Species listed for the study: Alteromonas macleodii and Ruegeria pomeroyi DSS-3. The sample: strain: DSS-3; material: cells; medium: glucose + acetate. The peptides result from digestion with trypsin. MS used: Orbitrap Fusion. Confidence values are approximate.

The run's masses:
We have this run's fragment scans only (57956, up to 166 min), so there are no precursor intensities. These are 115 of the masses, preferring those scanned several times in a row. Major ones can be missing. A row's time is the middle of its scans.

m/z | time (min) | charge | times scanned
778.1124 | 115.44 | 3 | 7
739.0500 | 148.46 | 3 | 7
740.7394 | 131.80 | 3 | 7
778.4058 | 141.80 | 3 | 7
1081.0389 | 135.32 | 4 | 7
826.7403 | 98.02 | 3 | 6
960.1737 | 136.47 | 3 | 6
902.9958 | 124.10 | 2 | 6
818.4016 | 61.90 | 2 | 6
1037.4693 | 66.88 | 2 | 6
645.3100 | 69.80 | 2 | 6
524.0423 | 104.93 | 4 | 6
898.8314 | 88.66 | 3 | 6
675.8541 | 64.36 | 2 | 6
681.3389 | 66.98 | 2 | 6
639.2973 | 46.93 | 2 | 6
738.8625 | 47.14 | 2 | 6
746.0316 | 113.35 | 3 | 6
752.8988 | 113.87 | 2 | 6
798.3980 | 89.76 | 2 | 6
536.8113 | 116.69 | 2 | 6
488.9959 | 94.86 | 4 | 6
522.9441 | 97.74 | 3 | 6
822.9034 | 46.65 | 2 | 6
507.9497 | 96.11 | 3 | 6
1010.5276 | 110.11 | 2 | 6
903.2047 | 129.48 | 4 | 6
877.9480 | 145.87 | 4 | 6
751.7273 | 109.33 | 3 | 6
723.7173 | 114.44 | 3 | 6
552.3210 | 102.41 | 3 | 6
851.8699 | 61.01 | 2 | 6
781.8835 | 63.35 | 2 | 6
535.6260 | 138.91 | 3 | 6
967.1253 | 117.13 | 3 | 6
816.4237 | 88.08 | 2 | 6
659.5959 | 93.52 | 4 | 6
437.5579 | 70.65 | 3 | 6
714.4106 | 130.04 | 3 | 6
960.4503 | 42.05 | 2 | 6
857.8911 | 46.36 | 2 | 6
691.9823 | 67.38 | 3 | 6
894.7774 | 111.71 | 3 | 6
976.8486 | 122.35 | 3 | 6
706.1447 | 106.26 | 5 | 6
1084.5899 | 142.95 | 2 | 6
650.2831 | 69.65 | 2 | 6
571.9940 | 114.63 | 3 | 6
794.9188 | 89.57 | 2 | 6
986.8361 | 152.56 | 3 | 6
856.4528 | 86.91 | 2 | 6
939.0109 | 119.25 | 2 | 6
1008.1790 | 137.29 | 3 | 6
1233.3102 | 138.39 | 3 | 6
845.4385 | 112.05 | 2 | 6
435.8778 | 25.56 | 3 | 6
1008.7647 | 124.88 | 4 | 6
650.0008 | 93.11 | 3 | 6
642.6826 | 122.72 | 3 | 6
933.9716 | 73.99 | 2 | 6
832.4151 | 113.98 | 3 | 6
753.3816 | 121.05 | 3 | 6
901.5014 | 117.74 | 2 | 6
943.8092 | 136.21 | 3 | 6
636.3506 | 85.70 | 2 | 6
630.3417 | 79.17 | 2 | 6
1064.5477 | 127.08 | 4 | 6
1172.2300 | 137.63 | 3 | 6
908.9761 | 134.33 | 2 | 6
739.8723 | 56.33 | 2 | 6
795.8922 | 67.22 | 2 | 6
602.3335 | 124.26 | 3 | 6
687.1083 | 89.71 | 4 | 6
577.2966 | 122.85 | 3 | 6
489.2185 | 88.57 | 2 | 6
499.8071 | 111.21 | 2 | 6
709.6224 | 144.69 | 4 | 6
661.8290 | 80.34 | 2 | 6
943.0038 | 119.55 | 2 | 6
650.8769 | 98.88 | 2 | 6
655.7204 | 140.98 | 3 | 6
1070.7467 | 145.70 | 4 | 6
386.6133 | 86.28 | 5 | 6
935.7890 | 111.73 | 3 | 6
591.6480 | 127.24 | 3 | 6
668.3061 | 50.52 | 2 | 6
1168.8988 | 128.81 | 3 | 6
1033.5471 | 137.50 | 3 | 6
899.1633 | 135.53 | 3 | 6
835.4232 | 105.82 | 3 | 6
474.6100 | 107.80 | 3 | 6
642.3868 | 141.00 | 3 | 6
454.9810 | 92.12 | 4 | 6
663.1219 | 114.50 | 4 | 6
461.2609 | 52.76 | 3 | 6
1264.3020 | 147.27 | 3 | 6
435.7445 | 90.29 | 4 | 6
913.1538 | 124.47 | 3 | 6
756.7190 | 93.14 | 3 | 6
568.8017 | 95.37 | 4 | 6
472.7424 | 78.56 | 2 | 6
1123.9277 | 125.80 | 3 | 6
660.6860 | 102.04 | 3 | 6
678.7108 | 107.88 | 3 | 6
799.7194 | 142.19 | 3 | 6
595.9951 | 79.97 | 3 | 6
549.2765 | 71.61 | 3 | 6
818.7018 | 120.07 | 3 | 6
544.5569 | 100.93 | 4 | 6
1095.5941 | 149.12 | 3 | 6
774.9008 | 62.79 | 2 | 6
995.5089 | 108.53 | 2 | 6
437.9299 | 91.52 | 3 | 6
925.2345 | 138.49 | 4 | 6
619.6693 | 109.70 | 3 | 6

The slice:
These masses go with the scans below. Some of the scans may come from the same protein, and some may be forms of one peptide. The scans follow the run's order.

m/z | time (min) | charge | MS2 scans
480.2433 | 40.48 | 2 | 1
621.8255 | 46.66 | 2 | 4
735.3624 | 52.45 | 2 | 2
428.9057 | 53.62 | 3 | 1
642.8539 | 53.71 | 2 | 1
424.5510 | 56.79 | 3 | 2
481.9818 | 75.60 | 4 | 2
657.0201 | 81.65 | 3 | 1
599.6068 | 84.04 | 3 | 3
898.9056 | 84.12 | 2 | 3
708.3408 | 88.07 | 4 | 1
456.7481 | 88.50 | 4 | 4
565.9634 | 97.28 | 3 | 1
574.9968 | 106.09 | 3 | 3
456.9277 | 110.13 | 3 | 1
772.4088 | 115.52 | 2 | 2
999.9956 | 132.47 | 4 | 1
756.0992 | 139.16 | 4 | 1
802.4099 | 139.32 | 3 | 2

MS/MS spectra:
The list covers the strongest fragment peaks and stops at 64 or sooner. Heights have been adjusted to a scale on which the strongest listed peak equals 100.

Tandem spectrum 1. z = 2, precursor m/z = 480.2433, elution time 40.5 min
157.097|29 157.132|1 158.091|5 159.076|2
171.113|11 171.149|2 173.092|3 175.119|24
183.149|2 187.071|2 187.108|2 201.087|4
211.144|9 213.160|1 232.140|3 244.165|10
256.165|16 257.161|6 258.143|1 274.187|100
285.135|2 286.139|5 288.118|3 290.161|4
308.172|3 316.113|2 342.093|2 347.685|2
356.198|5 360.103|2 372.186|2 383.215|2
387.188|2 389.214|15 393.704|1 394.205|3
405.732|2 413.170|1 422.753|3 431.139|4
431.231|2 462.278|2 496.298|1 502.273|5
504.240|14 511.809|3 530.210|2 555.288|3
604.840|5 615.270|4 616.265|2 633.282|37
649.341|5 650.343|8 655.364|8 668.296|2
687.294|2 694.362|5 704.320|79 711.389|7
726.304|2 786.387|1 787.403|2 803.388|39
Peptide call: GVVAEDDVR (very high, 99%)
Fragment annotation:
175.119  y1
274.187  y2
389.214  y3
504.240  y4
633.282  y5
704.320  y6
803.388  y7
157.097  b2
256.165  b3
158.091  y1-17
257.161  y2-17
372.186  y3-17
615.270  y5-18
687.294  y6-17
171.113  VA internal
173.092  AE-28 internal
201.087  AE internal
316.113  AED internal
342.093  EDD-18 internal
360.103  EDD internal
431.139  AEDD internal

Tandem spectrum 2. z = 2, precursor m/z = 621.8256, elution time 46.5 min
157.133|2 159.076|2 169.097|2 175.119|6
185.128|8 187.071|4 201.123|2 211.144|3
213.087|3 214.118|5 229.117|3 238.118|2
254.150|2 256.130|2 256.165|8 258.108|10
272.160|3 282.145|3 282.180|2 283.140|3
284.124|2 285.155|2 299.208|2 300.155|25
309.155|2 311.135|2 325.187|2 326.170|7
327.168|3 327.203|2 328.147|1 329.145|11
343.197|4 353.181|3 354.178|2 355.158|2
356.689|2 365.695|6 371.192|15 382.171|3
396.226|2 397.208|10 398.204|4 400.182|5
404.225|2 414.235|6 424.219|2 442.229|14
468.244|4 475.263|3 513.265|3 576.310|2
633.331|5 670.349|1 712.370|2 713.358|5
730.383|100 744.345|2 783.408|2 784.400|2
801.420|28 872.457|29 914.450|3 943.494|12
Peptide call: ADLAAAPGTAASAR (very high, 99%)
Fragment annotation:
175.119  y1
404.225  y4
475.263  y5
576.310  y6
633.331  y7
730.383  y8
365.695  y8(2+)
801.420  y9
872.457  y10
943.494  y11
187.071  b2
300.155  b3
371.192  b4
442.229  b5
513.265  b6
712.370  y8-18
713.358  y8-17
356.689  y8-18(2+)
783.408  y9-18
784.400  y9-17
282.145  b3-18
353.181  b4-18
424.219  b5-18
159.076  a2
272.160  a3
343.197  a4
414.235  a5
157.133  LA-28 internal
169.097  AP internal
185.128  LA internal
201.123  DL-28 internal
214.118  AAA internal
229.117  DL internal
238.118  PGT-18 internal
256.130  PGT internal
256.165  LAA internal
327.168  APGT internal
327.203  LAAA internal
398.204  PGTAA internal

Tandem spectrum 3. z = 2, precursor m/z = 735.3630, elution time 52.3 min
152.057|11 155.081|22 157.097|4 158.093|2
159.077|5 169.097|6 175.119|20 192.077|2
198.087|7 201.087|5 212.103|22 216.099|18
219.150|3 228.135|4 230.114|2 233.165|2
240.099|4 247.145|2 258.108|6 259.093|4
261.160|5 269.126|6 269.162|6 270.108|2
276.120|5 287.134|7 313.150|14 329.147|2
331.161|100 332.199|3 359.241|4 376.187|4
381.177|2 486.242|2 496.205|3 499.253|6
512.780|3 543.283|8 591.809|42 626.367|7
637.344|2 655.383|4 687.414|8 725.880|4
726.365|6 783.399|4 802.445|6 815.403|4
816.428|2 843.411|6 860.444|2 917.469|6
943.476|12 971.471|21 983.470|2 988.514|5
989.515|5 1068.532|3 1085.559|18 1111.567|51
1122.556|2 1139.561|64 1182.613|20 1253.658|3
Peptide call: GVAELRGC[Carbamidomethyl]QPAPGGT (very high, 99%)
Fragment annotation:
331.161  y4
499.253  y6
157.097  b2
228.135  b3
626.367  b6
843.411  b8
971.471  b9
486.242  b9(2+)
1068.532  b10
1139.561  b11
159.077  y2-18
216.099  y3-18
313.150  y4-18
1122.556  b11-17
943.476  a9
1111.567  a11
726.365  precursor-18(2+)
155.081  PG internal
169.097  PA internal
201.087  AE internal
212.103  PGG internal
Probably co-isolated: QSAPPADDATVAAVR/2 at m/z 734.87, with y1 175.119, b3 287.134, y7 687.414, y8 802.445, y9 917.469, y10 988.514, y11 1085.559, y12 1182.613, y13 1253.658

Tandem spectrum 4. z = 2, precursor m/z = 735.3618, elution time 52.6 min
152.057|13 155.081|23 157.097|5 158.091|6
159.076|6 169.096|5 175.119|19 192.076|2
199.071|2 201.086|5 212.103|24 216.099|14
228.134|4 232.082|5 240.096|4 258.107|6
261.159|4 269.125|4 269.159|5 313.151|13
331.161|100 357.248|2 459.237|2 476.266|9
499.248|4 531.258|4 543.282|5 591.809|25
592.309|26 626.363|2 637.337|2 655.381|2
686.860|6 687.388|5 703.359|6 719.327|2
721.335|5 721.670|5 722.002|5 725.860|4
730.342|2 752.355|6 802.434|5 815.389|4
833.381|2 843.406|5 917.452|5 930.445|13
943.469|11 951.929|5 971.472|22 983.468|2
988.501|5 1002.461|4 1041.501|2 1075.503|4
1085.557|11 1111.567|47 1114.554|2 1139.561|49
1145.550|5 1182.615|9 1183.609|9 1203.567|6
The same precursor as scan 3 and at about the same time. Shared peaks include that scan's b2, b3, b6, b8, b9, b11, y4 and y6.
Peptide call: GVAELRGC[Carbamidomethyl]QPAPGGT (high, 90%)
Fragment annotation:
331.161  y4
499.248  y6
157.097  b2
228.134  b3
626.363  b6
843.406  b8
971.472  b9
1139.561  b11
159.076  y2-18
216.099  y3-18
313.151  y4-18
1111.567  a11
212.103  PGG internal

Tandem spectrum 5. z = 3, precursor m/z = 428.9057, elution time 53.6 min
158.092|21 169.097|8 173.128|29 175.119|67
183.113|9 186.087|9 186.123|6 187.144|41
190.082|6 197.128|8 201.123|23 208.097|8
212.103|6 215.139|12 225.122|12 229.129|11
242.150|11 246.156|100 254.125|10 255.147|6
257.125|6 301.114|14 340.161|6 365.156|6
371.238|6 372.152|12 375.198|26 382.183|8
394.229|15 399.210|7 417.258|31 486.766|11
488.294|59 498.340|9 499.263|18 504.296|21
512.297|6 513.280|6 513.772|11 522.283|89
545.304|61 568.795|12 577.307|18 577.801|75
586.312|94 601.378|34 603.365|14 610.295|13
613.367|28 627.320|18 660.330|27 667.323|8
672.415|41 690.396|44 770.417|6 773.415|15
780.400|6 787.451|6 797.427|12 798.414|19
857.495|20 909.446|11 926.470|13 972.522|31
Peptide call: LQNRLDGLEAR (very high, 99%)
Fragment annotation:
175.119  y1
246.156  y2
375.198  y3
545.304  y5
660.330  y6
773.415  y7
522.283  y9(2+)
586.312  y10(2+)
242.150  b2
512.297  b4
797.427  b7
158.092  y1-17
229.129  y2-17
513.280  y9-18(2+)
513.772  y9-17(2+)
577.307  y10-18(2+)
577.801  y10-17(2+)
225.122  b2-17
780.400  b7-17
399.210  QNR internal
499.263  NRLD internal

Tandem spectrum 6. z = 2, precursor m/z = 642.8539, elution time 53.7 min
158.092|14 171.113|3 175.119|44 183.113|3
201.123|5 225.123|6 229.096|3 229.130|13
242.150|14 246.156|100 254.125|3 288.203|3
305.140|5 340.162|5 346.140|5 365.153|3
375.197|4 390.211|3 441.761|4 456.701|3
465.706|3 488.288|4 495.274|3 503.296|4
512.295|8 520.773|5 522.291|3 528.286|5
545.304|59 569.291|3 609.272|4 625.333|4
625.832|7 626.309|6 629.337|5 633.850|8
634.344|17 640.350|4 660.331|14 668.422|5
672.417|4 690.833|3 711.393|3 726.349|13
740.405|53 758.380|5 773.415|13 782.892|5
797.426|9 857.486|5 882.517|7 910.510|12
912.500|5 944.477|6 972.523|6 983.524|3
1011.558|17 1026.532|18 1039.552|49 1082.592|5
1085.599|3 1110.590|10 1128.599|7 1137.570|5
The same neutral mass as scan 5, in a different charge state and at about the same time. Recurring here: that scan's b4, b7, y1, y2, y3, y5, y6 and y7.
Peptide call: LQNRLDGLEAR (very high, 99%)
Fragment annotation:
175.119  y1
246.156  y2
375.197  y3
545.304  y5
660.331  y6
773.415  y7
242.150  b2
512.295  b4
740.405  b6
797.426  b7
910.510  b8
1039.552  b9
1110.590  b10
158.092  y1-17
229.130  y2-17
1026.532  y9-17
225.123  b2-17
390.211  b7-18(2+)
882.517  a8
1011.558  a9
1082.592  a10
633.850  precursor-18(2+)
634.344  precursor-17(2+)
171.113  GL internal

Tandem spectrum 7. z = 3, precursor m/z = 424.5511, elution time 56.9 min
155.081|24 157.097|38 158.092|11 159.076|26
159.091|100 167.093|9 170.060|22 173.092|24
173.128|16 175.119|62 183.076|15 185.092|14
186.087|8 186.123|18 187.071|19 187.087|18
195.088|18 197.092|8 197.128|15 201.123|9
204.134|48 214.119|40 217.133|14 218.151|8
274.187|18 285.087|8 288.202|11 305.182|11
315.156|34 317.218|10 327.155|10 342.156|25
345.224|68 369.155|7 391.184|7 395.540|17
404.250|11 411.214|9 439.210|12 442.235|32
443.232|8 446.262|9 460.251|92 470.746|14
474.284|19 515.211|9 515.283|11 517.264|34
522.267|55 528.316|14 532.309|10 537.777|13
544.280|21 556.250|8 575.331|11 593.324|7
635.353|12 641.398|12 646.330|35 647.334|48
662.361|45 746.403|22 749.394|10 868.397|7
Peptide call: SPFGHVDQSIGK (very high, 99%)
Fragment annotation:
204.134  y2
317.218  y3
404.250  y4
532.309  y5
647.334  y6
746.403  y7
442.235  y8(2+)
470.746  y9(2+)
544.280  y10(2+)
395.540  y11(3+)
185.092  b2
868.397  b8
186.123  y2-18
515.283  y5-17
157.097  a2
342.156  FGH internal
439.210  PFGH internal

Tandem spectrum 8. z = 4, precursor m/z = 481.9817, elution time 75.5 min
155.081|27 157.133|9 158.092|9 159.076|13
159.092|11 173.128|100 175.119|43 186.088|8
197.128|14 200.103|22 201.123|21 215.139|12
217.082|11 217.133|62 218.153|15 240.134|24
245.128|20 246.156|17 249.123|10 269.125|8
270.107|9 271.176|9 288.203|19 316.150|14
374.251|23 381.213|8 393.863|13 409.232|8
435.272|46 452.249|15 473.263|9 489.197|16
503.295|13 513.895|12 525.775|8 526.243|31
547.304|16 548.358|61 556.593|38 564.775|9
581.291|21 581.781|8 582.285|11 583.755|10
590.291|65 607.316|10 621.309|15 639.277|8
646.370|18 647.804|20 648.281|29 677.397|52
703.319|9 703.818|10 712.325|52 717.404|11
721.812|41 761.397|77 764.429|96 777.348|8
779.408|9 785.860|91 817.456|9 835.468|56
Peptide call: GSLPFEDERDFEEARK (very high, 99%)
Fragment annotation:
374.251  y3
503.295  y4
779.408  y6
525.775  y8(2+)
590.291  y9(2+)
393.863  y9(3+)
647.804  y10(2+)
712.325  y11(2+)
785.860  y12(2+)
556.593  y13(3+)
761.397  y6-18
581.291  y9-18(2+)
581.781  y9-17(2+)
703.319  y11-18(2+)
703.818  y11-17(2+)
777.348  y12-17(2+)
240.134  b3-18
489.197  PFED internal
582.285  y9-17(2+) isotope

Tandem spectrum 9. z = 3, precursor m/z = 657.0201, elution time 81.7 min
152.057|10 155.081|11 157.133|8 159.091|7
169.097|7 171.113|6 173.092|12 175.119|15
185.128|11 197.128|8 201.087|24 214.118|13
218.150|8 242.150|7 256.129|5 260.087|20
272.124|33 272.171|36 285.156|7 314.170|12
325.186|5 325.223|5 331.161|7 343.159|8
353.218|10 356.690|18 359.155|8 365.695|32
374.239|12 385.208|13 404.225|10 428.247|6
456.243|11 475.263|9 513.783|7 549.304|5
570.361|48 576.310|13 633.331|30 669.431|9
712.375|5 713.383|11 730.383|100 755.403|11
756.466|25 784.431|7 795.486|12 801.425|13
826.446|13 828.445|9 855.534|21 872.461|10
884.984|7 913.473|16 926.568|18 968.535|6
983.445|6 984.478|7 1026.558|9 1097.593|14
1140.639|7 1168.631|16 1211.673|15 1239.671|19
Against scan 2, this peptide measures about 726.40 Da heavier. Recurring here: that scan's y4, y5, y6, y7, y8, y8(2+), y9 and y10. Moved by the same mass: that scan's b2 to 913.473 (b9 here), b3 to 1026.558 (b10 here), b4 to 1097.593 (b11 here), b5 to 1168.631 (b12 here), b6 to 1239.671 (b13 here).
Peptide call: AELSGLRADLAAAPGTAASAR (very high, 99%)
Fragment annotation:
175.119  y1
404.225  y4
475.263  y5
576.310  y6
633.331  y7
730.383  y8
365.695  y8(2+)
801.425  y9
872.461  y10
828.445  y18(2+)
884.984  y19(2+)
201.087  b2
314.170  b3
913.473  b9
1026.558  b10
513.783  b10(2+)
1097.593  b11
549.304  b11(2+)
1168.631  b12
1239.671  b13
712.375  y8-18
356.690  y8-18(2+)
173.092  a2
1140.639  a12
1211.673  a13
155.081  PG internal
157.133  LA-28 internal
169.097  AP internal
171.113  GL internal
185.128  LA internal
214.118  AAA internal
256.129  PGT internal
331.161  TAAS internal
Probably co-isolated: SGDVVLGDDWVAPHSTVSK/3 at m/z 656.99, with b3 260.087, b4 359.155, y7 755.403, y8 826.446

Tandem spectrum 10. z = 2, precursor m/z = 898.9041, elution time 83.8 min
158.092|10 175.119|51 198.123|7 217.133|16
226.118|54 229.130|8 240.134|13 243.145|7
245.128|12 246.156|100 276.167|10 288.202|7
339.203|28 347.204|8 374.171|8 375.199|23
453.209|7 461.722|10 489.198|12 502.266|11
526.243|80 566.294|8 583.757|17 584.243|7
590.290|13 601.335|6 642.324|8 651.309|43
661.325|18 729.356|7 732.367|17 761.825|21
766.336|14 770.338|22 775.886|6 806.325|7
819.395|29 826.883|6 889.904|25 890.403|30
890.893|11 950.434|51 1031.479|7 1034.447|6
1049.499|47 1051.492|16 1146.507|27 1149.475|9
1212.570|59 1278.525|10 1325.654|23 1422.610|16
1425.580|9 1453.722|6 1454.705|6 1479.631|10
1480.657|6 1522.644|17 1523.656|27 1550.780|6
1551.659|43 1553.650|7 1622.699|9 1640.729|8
Relative to scan 8, the neutral mass is about 128.10 Da lighter. Moved by the same mass, divided by the ion's charge: that scan's y4 to 375.199 (y3 here), y6 to 651.309 (y5 here), y8(2+) to 461.722 (y7(2+) here), y9(2+) to 526.243 (y8(2+) here), y10(2+) to 583.757 (y9(2+) here).
Peptide call: GSLPFEDERDFEEAR (very high, 99%)
Fragment annotation:
175.119  y1
246.156  y2
375.199  y3
651.309  y5
766.336  y6
461.722  y7(2+)
526.243  y8(2+)
583.757  y9(2+)
770.338  y12(2+)
826.883  y13(2+)
502.266  b5
1031.479  b9
1146.507  b10
1422.610  b12
1551.659  b13
1622.699  b14
158.092  y1-17
229.130  y2-17
453.209  y7-17(2+)
1034.447  y8-17
1149.475  y9-17
1278.525  y10-17
1425.580  y11-17
1522.644  y12-17
761.825  y12-17(2+)
240.134  b3-18
1523.656  a13
889.904  precursor-18(2+)
890.403  precursor-17(2+)
217.133  PF-28 internal
245.128  PF internal
374.171  PFE internal
489.198  PFED internal
Probably co-isolated: SGTPQLYVMSAAGGEATR/2 at m/z 898.44, with y2 276.167, y3 347.204, y6 590.290, y7 661.325, y8 732.367, y9 819.395, y10 950.434, y11 1049.499, y12 1212.570, y13 1325.654

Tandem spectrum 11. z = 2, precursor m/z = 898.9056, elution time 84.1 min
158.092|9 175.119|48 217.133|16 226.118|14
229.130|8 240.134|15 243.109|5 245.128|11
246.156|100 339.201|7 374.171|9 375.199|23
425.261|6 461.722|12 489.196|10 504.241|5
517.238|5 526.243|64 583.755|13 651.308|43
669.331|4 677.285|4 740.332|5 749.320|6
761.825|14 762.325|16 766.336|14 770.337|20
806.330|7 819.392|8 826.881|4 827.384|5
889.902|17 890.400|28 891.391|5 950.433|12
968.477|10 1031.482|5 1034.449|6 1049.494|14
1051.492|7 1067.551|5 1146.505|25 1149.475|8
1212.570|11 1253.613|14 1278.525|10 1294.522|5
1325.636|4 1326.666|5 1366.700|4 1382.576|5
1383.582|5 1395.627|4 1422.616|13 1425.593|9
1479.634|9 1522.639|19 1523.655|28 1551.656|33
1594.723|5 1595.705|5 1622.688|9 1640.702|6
Same precursor as scan 10 and at about the same time. Recurring here: that scan's y3, y5, y6, y7(2+), y8(2+), y9(2+), y12(2+) and y13(2+).
Peptide call: GSLPFEDERDFEEAR (very high, 99%)
Fragment annotation:
175.119  y1
246.156  y2
375.199  y3
504.241  y4
651.308  y5
766.336  y6
461.722  y7(2+)
526.243  y8(2+)
583.755  y9(2+)
770.337  y12(2+)
826.881  y13(2+)
1031.482  b9
1146.505  b10
1422.616  b12
1551.656  b13
1622.688  b14
158.092  y1-17
229.130  y2-17
1034.449  y8-17
517.238  y8-18(2+)
1149.475  y9-17
1278.525  y10-17
1425.593  y11-17
1522.639  y12-17
761.825  y12-17(2+)
240.134  b3-18
1523.655  a13
889.902  precursor-18(2+)
890.400  precursor-17(2+)
217.133  PF-28 internal
245.128  PF internal
374.171  PFE internal
489.196  PFED internal
762.325  y12-17(2+) isotope
827.384  y13(2+) isotope

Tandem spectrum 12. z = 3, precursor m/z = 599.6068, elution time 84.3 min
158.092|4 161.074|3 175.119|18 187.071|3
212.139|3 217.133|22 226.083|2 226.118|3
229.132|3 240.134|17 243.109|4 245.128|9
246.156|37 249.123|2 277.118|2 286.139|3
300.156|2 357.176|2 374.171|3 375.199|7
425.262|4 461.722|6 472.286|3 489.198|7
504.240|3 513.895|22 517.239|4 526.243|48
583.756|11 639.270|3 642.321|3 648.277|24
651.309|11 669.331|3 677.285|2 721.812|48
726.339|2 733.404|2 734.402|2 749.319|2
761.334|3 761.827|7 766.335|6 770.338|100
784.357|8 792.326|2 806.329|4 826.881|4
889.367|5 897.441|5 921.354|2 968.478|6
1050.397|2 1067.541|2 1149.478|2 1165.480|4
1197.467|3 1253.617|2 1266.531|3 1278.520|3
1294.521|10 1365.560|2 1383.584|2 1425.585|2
The same neutral mass as scan 11, in a different charge state and at about the same time. Shared peaks include scan 11's y4, y5, y6, y7(2+), y8(2+), y9(2+), y12(2+) and y13(2+).
Peptide call: GSLPFEDERDFEEAR (very high, 99%)
Fragment annotation:
175.119  y1
246.156  y2
375.199  y3
504.240  y4
651.309  y5
766.335  y6
461.722  y7(2+)
526.243  y8(2+)
583.756  y9(2+)
648.277  y10(2+)
721.812  y11(2+)
770.338  y12(2+)
513.895  y12(3+)
826.881  y13(2+)
158.092  y1-17
229.132  y2-17
517.239  y8-18(2+)
1149.478  y9-17
1278.520  y10-17
639.270  y10-18(2+)
1425.585  y11-17
761.334  y12-18(2+)
761.827  y12-17(2+)
240.134  b3-18
217.133  PF-28 internal
245.128  PF internal
249.123  FE-28 internal
277.118  FE internal
374.171  PFE internal
489.198  PFED internal

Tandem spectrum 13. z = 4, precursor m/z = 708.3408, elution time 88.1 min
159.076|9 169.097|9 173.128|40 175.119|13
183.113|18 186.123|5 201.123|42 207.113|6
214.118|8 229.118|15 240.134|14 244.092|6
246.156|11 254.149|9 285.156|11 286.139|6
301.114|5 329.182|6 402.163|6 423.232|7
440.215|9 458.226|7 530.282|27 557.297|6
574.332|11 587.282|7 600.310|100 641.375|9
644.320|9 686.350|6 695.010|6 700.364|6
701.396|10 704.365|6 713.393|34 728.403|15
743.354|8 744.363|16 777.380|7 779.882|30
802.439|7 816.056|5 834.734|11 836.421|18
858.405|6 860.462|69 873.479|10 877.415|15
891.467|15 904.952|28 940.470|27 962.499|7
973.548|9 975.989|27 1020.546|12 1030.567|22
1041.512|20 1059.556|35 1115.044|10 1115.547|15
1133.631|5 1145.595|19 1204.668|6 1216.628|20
Peptide call: VTGAGDTFMAAHIAAEAQGADRDQALSR (very high, 99%)
Fragment annotation:
175.119  y1
574.332  y5
423.232  y7(2+)
644.320  y12(2+)
744.363  y14(2+)
779.882  y15(2+)
836.421  y16(2+)
904.952  y17(2+)
940.470  y18(2+)
975.989  y19(2+)
1041.512  y20(2+)
1115.044  y21(2+)
777.380  y22(3+)
834.734  y24(3+)
858.405  y25(3+)
877.415  y26(3+)
201.123  b2
329.182  b4
183.113  b2-18
240.134  b3-18
173.128  a2
244.092  AGD internal
301.114  GAGD internal
1115.547  y21(2+) isotope

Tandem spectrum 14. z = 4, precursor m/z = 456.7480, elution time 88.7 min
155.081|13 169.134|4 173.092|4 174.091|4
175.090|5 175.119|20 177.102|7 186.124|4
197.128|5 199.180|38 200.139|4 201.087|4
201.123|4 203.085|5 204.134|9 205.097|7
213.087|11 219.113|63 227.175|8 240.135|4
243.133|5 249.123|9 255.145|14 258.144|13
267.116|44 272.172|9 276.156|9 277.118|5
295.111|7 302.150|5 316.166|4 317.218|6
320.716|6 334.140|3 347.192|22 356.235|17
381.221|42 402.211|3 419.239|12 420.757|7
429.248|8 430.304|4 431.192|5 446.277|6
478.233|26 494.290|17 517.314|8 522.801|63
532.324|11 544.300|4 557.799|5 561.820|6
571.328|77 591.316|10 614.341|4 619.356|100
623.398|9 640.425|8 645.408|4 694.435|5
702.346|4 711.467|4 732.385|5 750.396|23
Peptide call: KGFIAKPDFTQIMAEK (high, 90%)
Fragment annotation:
276.156  y2
347.192  y3
478.233  y4
591.316  y5
186.124  b2
446.277  b4
517.314  b5
645.408  b6
429.248  b8(2+)
258.144  y2-18
702.346  y6-17
316.166  b3-17
544.300  b10-18(2+)

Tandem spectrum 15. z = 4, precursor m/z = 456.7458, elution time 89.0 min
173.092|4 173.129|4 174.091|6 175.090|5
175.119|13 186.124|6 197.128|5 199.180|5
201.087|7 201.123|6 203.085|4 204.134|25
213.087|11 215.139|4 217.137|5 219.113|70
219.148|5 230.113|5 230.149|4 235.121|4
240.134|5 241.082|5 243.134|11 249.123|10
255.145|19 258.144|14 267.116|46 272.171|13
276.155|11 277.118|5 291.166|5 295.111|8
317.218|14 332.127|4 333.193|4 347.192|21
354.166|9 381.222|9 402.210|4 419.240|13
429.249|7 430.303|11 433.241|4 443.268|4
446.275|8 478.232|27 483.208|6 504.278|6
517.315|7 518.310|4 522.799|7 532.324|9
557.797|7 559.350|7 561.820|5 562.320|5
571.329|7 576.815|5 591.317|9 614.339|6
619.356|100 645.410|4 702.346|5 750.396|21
Same precursor as scan 14 and at about the same time. The peaks in common include that scan's b4, b5, b6, b8(2+), y2, y3, y4 and y5.
Peptide call: KGFIAKPDFTQIMAEK (high, 90%)
Fragment annotation:
276.155  y2
347.192  y3
478.232  y4
591.317  y5
186.124  b2
333.193  b3
446.275  b4
517.315  b5
645.410  b6
429.249  b8(2+)
258.144  y2-18
702.346  y6-17

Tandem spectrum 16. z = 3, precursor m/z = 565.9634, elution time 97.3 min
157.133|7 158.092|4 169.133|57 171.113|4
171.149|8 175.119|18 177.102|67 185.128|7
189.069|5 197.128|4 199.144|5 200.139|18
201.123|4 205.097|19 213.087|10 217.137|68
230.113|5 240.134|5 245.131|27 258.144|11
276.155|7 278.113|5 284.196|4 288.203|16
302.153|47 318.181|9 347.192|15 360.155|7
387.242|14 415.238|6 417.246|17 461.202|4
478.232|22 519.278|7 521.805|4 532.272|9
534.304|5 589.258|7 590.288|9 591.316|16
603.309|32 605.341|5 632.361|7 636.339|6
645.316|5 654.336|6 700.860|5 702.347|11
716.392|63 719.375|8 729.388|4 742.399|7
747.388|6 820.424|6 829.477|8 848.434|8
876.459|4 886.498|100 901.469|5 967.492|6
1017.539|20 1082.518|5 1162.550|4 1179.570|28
Relative to scan 15, the neutral mass is about 128.09 Da lighter. Recurring here: scan 15's y2, y3, y4 and y5. Moved by the same mass: scan 15's b4 to 318.181 (b3 here).
Peptide call: GFIAKPDFTQIMAEK (very high, 99%)
Fragment annotation:
276.155  y2
347.192  y3
478.232  y4
591.316  y5
719.375  y6
820.424  y7
967.492  y8
1082.518  y9
1179.570  y10
590.288  y10(2+)
654.336  y11(2+)
205.097  b2
318.181  b3
729.388  b7
876.459  b8
258.144  y2-18
461.202  y4-17
702.347  y6-17
1162.550  y10-17
177.102  a2
360.155  PDF internal
589.258  PDFTQ internal

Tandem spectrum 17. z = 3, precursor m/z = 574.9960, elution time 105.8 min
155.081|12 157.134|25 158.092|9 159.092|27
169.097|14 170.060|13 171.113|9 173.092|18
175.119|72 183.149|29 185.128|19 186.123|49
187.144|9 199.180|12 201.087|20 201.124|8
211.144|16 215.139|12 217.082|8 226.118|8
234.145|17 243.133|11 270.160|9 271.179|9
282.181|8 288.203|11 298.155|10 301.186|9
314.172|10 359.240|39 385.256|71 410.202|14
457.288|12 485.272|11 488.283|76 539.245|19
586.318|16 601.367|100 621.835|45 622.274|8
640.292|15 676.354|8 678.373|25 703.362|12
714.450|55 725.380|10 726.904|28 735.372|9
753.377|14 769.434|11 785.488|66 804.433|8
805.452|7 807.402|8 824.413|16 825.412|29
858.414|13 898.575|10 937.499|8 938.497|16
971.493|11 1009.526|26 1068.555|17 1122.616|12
Peptide call: GKPPSQETIAIIEALR (very high, 99%)
Fragment annotation:
175.119  y1
288.203  y2
359.240  y3
488.283  y4
601.367  y5
301.186  y5(2+)
714.450  y6
785.488  y7
898.575  y8
769.434  y14(2+)
186.123  b2
825.412  b8
938.497  b9
1009.526  b10
1122.616  b11
158.092  y1-17
271.179  y2-17
169.097  b2-17
807.402  b8-18
157.134  IA-28 internal
173.092  EA-28 internal
185.128  IA internal
187.144  TI-28 internal
201.087  EA internal
215.139  TI internal
243.133  IE internal
314.172  IEA internal
410.202  PPSQ internal
539.245  PPSQE internal
640.292  PPSQET internal

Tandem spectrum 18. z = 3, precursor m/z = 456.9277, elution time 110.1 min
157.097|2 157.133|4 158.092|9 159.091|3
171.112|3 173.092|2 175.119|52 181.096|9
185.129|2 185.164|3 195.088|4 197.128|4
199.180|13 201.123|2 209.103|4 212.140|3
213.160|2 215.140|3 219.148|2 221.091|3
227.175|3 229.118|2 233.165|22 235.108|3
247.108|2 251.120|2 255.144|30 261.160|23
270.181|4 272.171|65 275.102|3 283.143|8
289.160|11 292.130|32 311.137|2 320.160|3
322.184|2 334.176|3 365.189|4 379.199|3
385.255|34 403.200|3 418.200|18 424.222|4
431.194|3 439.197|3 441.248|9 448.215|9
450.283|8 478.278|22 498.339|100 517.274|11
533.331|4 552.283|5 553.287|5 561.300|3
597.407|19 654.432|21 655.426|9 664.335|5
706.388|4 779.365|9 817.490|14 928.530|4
Peptide call: LFYQYGVLLPR (very high, 99%)
Fragment annotation:
175.119  y1
272.171  y2
385.255  y3
498.339  y4
597.407  y5
654.432  y6
817.490  y7
261.160  b2
424.222  b3
552.283  b4
158.092  y1-17
255.144  y2-17
928.530  y8-17
233.165  a2
157.097  GV internal
185.164  VL-28 internal
199.180  LL-28 internal
213.160  VL internal
221.091  YG internal
227.175  LL internal
270.181  GVL internal
283.143  FY-28 internal
292.130  YQ internal
311.137  FY internal
320.160  YGV internal
439.197  FYQ internal
448.215  QYGV internal
Probably co-isolated: HGIGLLDFVENR/3 at m/z 457.25, with b2 195.088, y2 289.160, b5 478.278, y4 517.274, y5 664.335, b7 706.388, y6 779.365

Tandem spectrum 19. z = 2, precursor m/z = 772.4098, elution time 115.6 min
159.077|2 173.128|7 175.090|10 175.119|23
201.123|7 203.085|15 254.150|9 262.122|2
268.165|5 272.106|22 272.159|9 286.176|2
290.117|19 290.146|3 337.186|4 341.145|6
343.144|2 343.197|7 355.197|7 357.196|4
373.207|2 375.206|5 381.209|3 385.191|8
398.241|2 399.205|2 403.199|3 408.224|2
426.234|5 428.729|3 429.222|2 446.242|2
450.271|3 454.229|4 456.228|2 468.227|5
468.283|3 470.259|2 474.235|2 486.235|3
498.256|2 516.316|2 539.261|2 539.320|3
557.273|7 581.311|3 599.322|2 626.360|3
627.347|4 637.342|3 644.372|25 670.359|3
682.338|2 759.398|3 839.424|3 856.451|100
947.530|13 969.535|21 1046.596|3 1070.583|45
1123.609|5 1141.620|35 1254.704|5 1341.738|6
Peptide call: MASLATLPDQLLDR (very high, 99%)
Fragment annotation:
175.119  y1
290.146  y2
516.316  y4
644.372  y5
759.398  y6
856.451  y7
428.729  y7(2+)
969.535  y8
1070.583  y9
1141.620  y10
1254.704  y11
1341.738  y12
203.085  b2
290.117  b3
403.199  b4
474.235  b5
626.360  y5-18
627.347  y5-17
839.424  y7-17
1123.609  y10-18
272.106  b3-18
385.191  b4-18
456.228  b5-18
557.273  b6-18
670.359  b7-18
175.090  a2
262.122  a3
375.206  a4
446.242  a5
159.077  AS internal
173.128  SL-28 internal
201.123  SL internal
254.150  ASL-18 internal
268.165  LAT-18 internal
272.159  ASL internal
286.176  LAT internal
341.145  PDQ internal
343.197  ASLA internal
373.207  SLAT internal
454.229  LPDQ internal
470.259  DQLL internal
682.338  PDQLLD internal

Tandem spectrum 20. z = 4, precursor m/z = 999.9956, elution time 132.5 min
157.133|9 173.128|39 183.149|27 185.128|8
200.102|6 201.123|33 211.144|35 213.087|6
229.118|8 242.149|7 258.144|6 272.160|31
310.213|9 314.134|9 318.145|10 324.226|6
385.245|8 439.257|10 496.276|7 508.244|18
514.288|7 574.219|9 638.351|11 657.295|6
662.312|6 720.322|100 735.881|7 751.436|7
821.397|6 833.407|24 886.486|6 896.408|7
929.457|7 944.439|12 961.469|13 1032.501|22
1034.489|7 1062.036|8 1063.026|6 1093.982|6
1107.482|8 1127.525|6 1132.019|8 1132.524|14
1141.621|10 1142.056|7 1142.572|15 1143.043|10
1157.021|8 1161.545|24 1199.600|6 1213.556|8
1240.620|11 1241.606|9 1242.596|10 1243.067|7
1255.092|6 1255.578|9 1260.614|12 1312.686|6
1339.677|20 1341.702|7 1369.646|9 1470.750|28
Peptide call: GVVAEDDVREGLVPIIAPVGFMDHAVAEN[Deamidated]VYAGNAMNR (very low, 30%) / GVVAEDDVREGLVPIIAPVGFMDHAVAENVYAGNAMNR isolated at M+1 (very low, 25%)
Deamidation and a 13C precursor both add about 1 Da.
Fragment annotation, taking the likeliest candidate:
662.312  y6
896.408  y8
1132.524  y21(2+)
1127.525  b11
1240.620  b12
1339.677  b13

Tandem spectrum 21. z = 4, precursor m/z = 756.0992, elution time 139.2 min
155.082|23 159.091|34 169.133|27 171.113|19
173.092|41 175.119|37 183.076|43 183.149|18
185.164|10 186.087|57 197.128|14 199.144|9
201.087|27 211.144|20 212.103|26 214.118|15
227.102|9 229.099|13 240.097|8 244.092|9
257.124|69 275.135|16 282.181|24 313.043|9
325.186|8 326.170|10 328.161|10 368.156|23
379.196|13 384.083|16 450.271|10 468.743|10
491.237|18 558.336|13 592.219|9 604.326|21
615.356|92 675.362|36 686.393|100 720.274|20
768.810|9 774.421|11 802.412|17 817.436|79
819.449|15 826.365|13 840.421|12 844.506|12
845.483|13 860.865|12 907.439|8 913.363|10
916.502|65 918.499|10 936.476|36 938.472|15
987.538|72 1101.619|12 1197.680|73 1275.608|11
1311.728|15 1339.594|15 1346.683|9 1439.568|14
Peptide call: no reliable match

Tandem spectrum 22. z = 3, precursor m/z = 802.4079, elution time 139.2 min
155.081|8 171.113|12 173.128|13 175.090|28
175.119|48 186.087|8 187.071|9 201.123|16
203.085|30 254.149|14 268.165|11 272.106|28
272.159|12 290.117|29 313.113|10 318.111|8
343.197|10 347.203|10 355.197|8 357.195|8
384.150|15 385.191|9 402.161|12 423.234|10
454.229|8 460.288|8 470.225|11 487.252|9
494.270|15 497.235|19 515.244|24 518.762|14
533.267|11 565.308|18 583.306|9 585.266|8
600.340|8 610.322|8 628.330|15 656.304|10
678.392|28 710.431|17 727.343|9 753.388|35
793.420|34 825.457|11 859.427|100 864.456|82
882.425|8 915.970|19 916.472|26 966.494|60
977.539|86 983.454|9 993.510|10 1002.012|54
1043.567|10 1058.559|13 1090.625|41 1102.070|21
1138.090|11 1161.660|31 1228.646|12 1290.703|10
Compared with scan 19, the neutral mass is about 861.40 Da heavier. Shared peaks include scan 19's b2, b3 and y1. Moved by the same mass, divided by the ion's charge: scan 19's y7(2+) to 859.427 (y15(2+) here).
Peptide call: MASLATLPDQLLDRAFETAADR (very high, 99%)
Fragment annotation:
175.119  y1
533.267  y5
518.762  y9(2+)
753.388  y13(2+)
859.427  y15(2+)
915.970  y16(2+)
966.494  y17(2+)
1002.012  y18(2+)
1102.070  y20(2+)
203.085  b2
290.117  b3
272.106  b3-18
385.191  b4-18
175.090  a2
254.149  ASL-18 internal
272.159  ASL internal
343.197  ASLA internal
454.229  LPDQ internal
916.472  y16(2+) isotope
Probably co-isolated: IGGSEALLADLAATFR/2 at m/z 802.94, with b2 171.113, y3 423.234, y4 494.270, b6 515.244, y5 565.308, b7 628.330, y6 678.392, y7 793.420, y8 864.456, y9 977.539, y10 1090.625, y11 1161.660, y12 1290.703

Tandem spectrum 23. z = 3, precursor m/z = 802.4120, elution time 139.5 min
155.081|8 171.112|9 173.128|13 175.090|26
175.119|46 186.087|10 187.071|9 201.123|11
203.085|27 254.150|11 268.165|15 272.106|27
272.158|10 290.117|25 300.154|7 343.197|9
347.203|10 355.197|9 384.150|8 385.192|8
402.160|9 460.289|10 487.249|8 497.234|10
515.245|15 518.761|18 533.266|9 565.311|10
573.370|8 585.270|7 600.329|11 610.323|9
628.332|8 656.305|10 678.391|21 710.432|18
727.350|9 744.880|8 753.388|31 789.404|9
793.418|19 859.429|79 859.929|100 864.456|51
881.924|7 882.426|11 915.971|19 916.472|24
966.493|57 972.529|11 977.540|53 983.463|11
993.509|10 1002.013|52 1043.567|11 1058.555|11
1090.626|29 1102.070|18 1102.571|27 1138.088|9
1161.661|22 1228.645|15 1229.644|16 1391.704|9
The same precursor as scan 22 and at about the same time. Shared peaks include scan 22's y5, y9(2+), y13(2+), y15(2+), y16(2+), y17(2+), y18(2+) and y20(2+).
Peptide call: MASLATLPDQLLDRAFETAADR (very high, 99%)
Fragment annotation:
175.119  y1
533.266  y5
518.761  y9(2+)
753.388  y13(2+)
859.429  y15(2+)
915.971  y16(2+)
966.493  y17(2+)
1002.013  y18(2+)
1102.070  y20(2+)
203.085  b2
290.117  b3
744.880  y13-17(2+)
272.106  b3-18
385.192  b4-18
175.090  a2
254.150  ASL-18 internal
272.158  ASL internal
343.197  ASLA internal
859.929  y15(2+) isotope
916.472  y16(2+) isotope
1102.571  y20(2+) isotope
Probably co-isolated: MADPGLAAAQGLEAFGEGQYGQAFDHLLTAR/4 at m/z 802.14, with y3 347.203, y4 460.289, y5 573.370, b6 585.270, b7 656.305, y6 710.432, y8 972.529, b11 983.463, y9 1043.567, y11 1228.645, y12 1391.704

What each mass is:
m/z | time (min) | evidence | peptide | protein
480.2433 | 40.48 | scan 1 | GVVAEDDVR | Metallo-beta-lactamase family protein (Q5LP16)
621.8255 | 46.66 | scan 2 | ADLAAAPGTAASAR | Uncharacterized protein (Q5LRA6)
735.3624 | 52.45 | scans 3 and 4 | GVAELRGC[Carbamidomethyl]QPAPGGT | Uncharacterized protein (Q5LRA6)
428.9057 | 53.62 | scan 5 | LQNRLDGLEAR | Uncharacterized protein (Q5LRA6)
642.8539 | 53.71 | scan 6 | LQNRLDGLEAR | Uncharacterized protein (Q5LRA6)
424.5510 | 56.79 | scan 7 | SPFGHVDQSIGK | Metallo-beta-lactamase family protein (Q5LP16)
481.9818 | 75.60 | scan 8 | GSLPFEDERDFEEARK | Metallo-beta-lactamase family protein (Q5LP16)
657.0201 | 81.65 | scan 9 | AELSGLRADLAAAPGTAASAR | Uncharacterized protein (Q5LRA6)
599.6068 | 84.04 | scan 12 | GSLPFEDERDFEEAR | Metallo-beta-lactamase family protein (Q5LP16)
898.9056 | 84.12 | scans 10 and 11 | GSLPFEDERDFEEAR | Metallo-beta-lactamase family protein (Q5LP16)
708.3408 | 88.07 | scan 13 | VTGAGDTFMAAHIAAEAQGADRDQALSR | Kinase, pfkB family (Q5LRR5)
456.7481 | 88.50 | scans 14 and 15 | KGFIAKPDFTQIMAEK | Metallo-beta-lactamase family protein (Q5LP16)
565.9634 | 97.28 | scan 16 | GFIAKPDFTQIMAEK | Metallo-beta-lactamase family protein (Q5LP16)
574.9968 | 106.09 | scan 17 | GKPPSQETIAIIEALR | Metallo-beta-lactamase family protein (Q5LP16)
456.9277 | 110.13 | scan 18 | LFYQYGVLLPR | Metallo-beta-lactamase family protein (Q5LP16)
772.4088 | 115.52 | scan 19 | MASLATLPDQLLDR | Uncharacterized protein (Q5LRA6)
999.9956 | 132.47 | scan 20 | GVVAEDDVREGLVPIIAPVGFMDHAVAEN[Deamidated]VYAGNAMNR (only a guess) | Metallo-beta-lactamase family protein (Q5LP16), if the peptide is right
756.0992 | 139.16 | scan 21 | no label | -
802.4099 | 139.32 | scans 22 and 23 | MASLATLPDQLLDRAFETAADR | Uncharacterized protein (Q5LRA6)

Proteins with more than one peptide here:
- Scans 1, 7, 8, 10, 11, 12, 14, 15, 16, 17 and 18: 8 peptides of Metallo-beta-lactamase family protein (SPO3036, Q5LP16). These scans cover residues 33-79, 191-199 and 230-252 of its 686 residues. Scan 20 may belong here too.
- Scans 2, 3, 4, 5, 6, 9, 19, 22 and 23: 6 peptides of Uncharacterized protein (SPO2223, Q5LRA6). These scans cover residues 65-96, 104-125 and 129-143 of its 143 residues.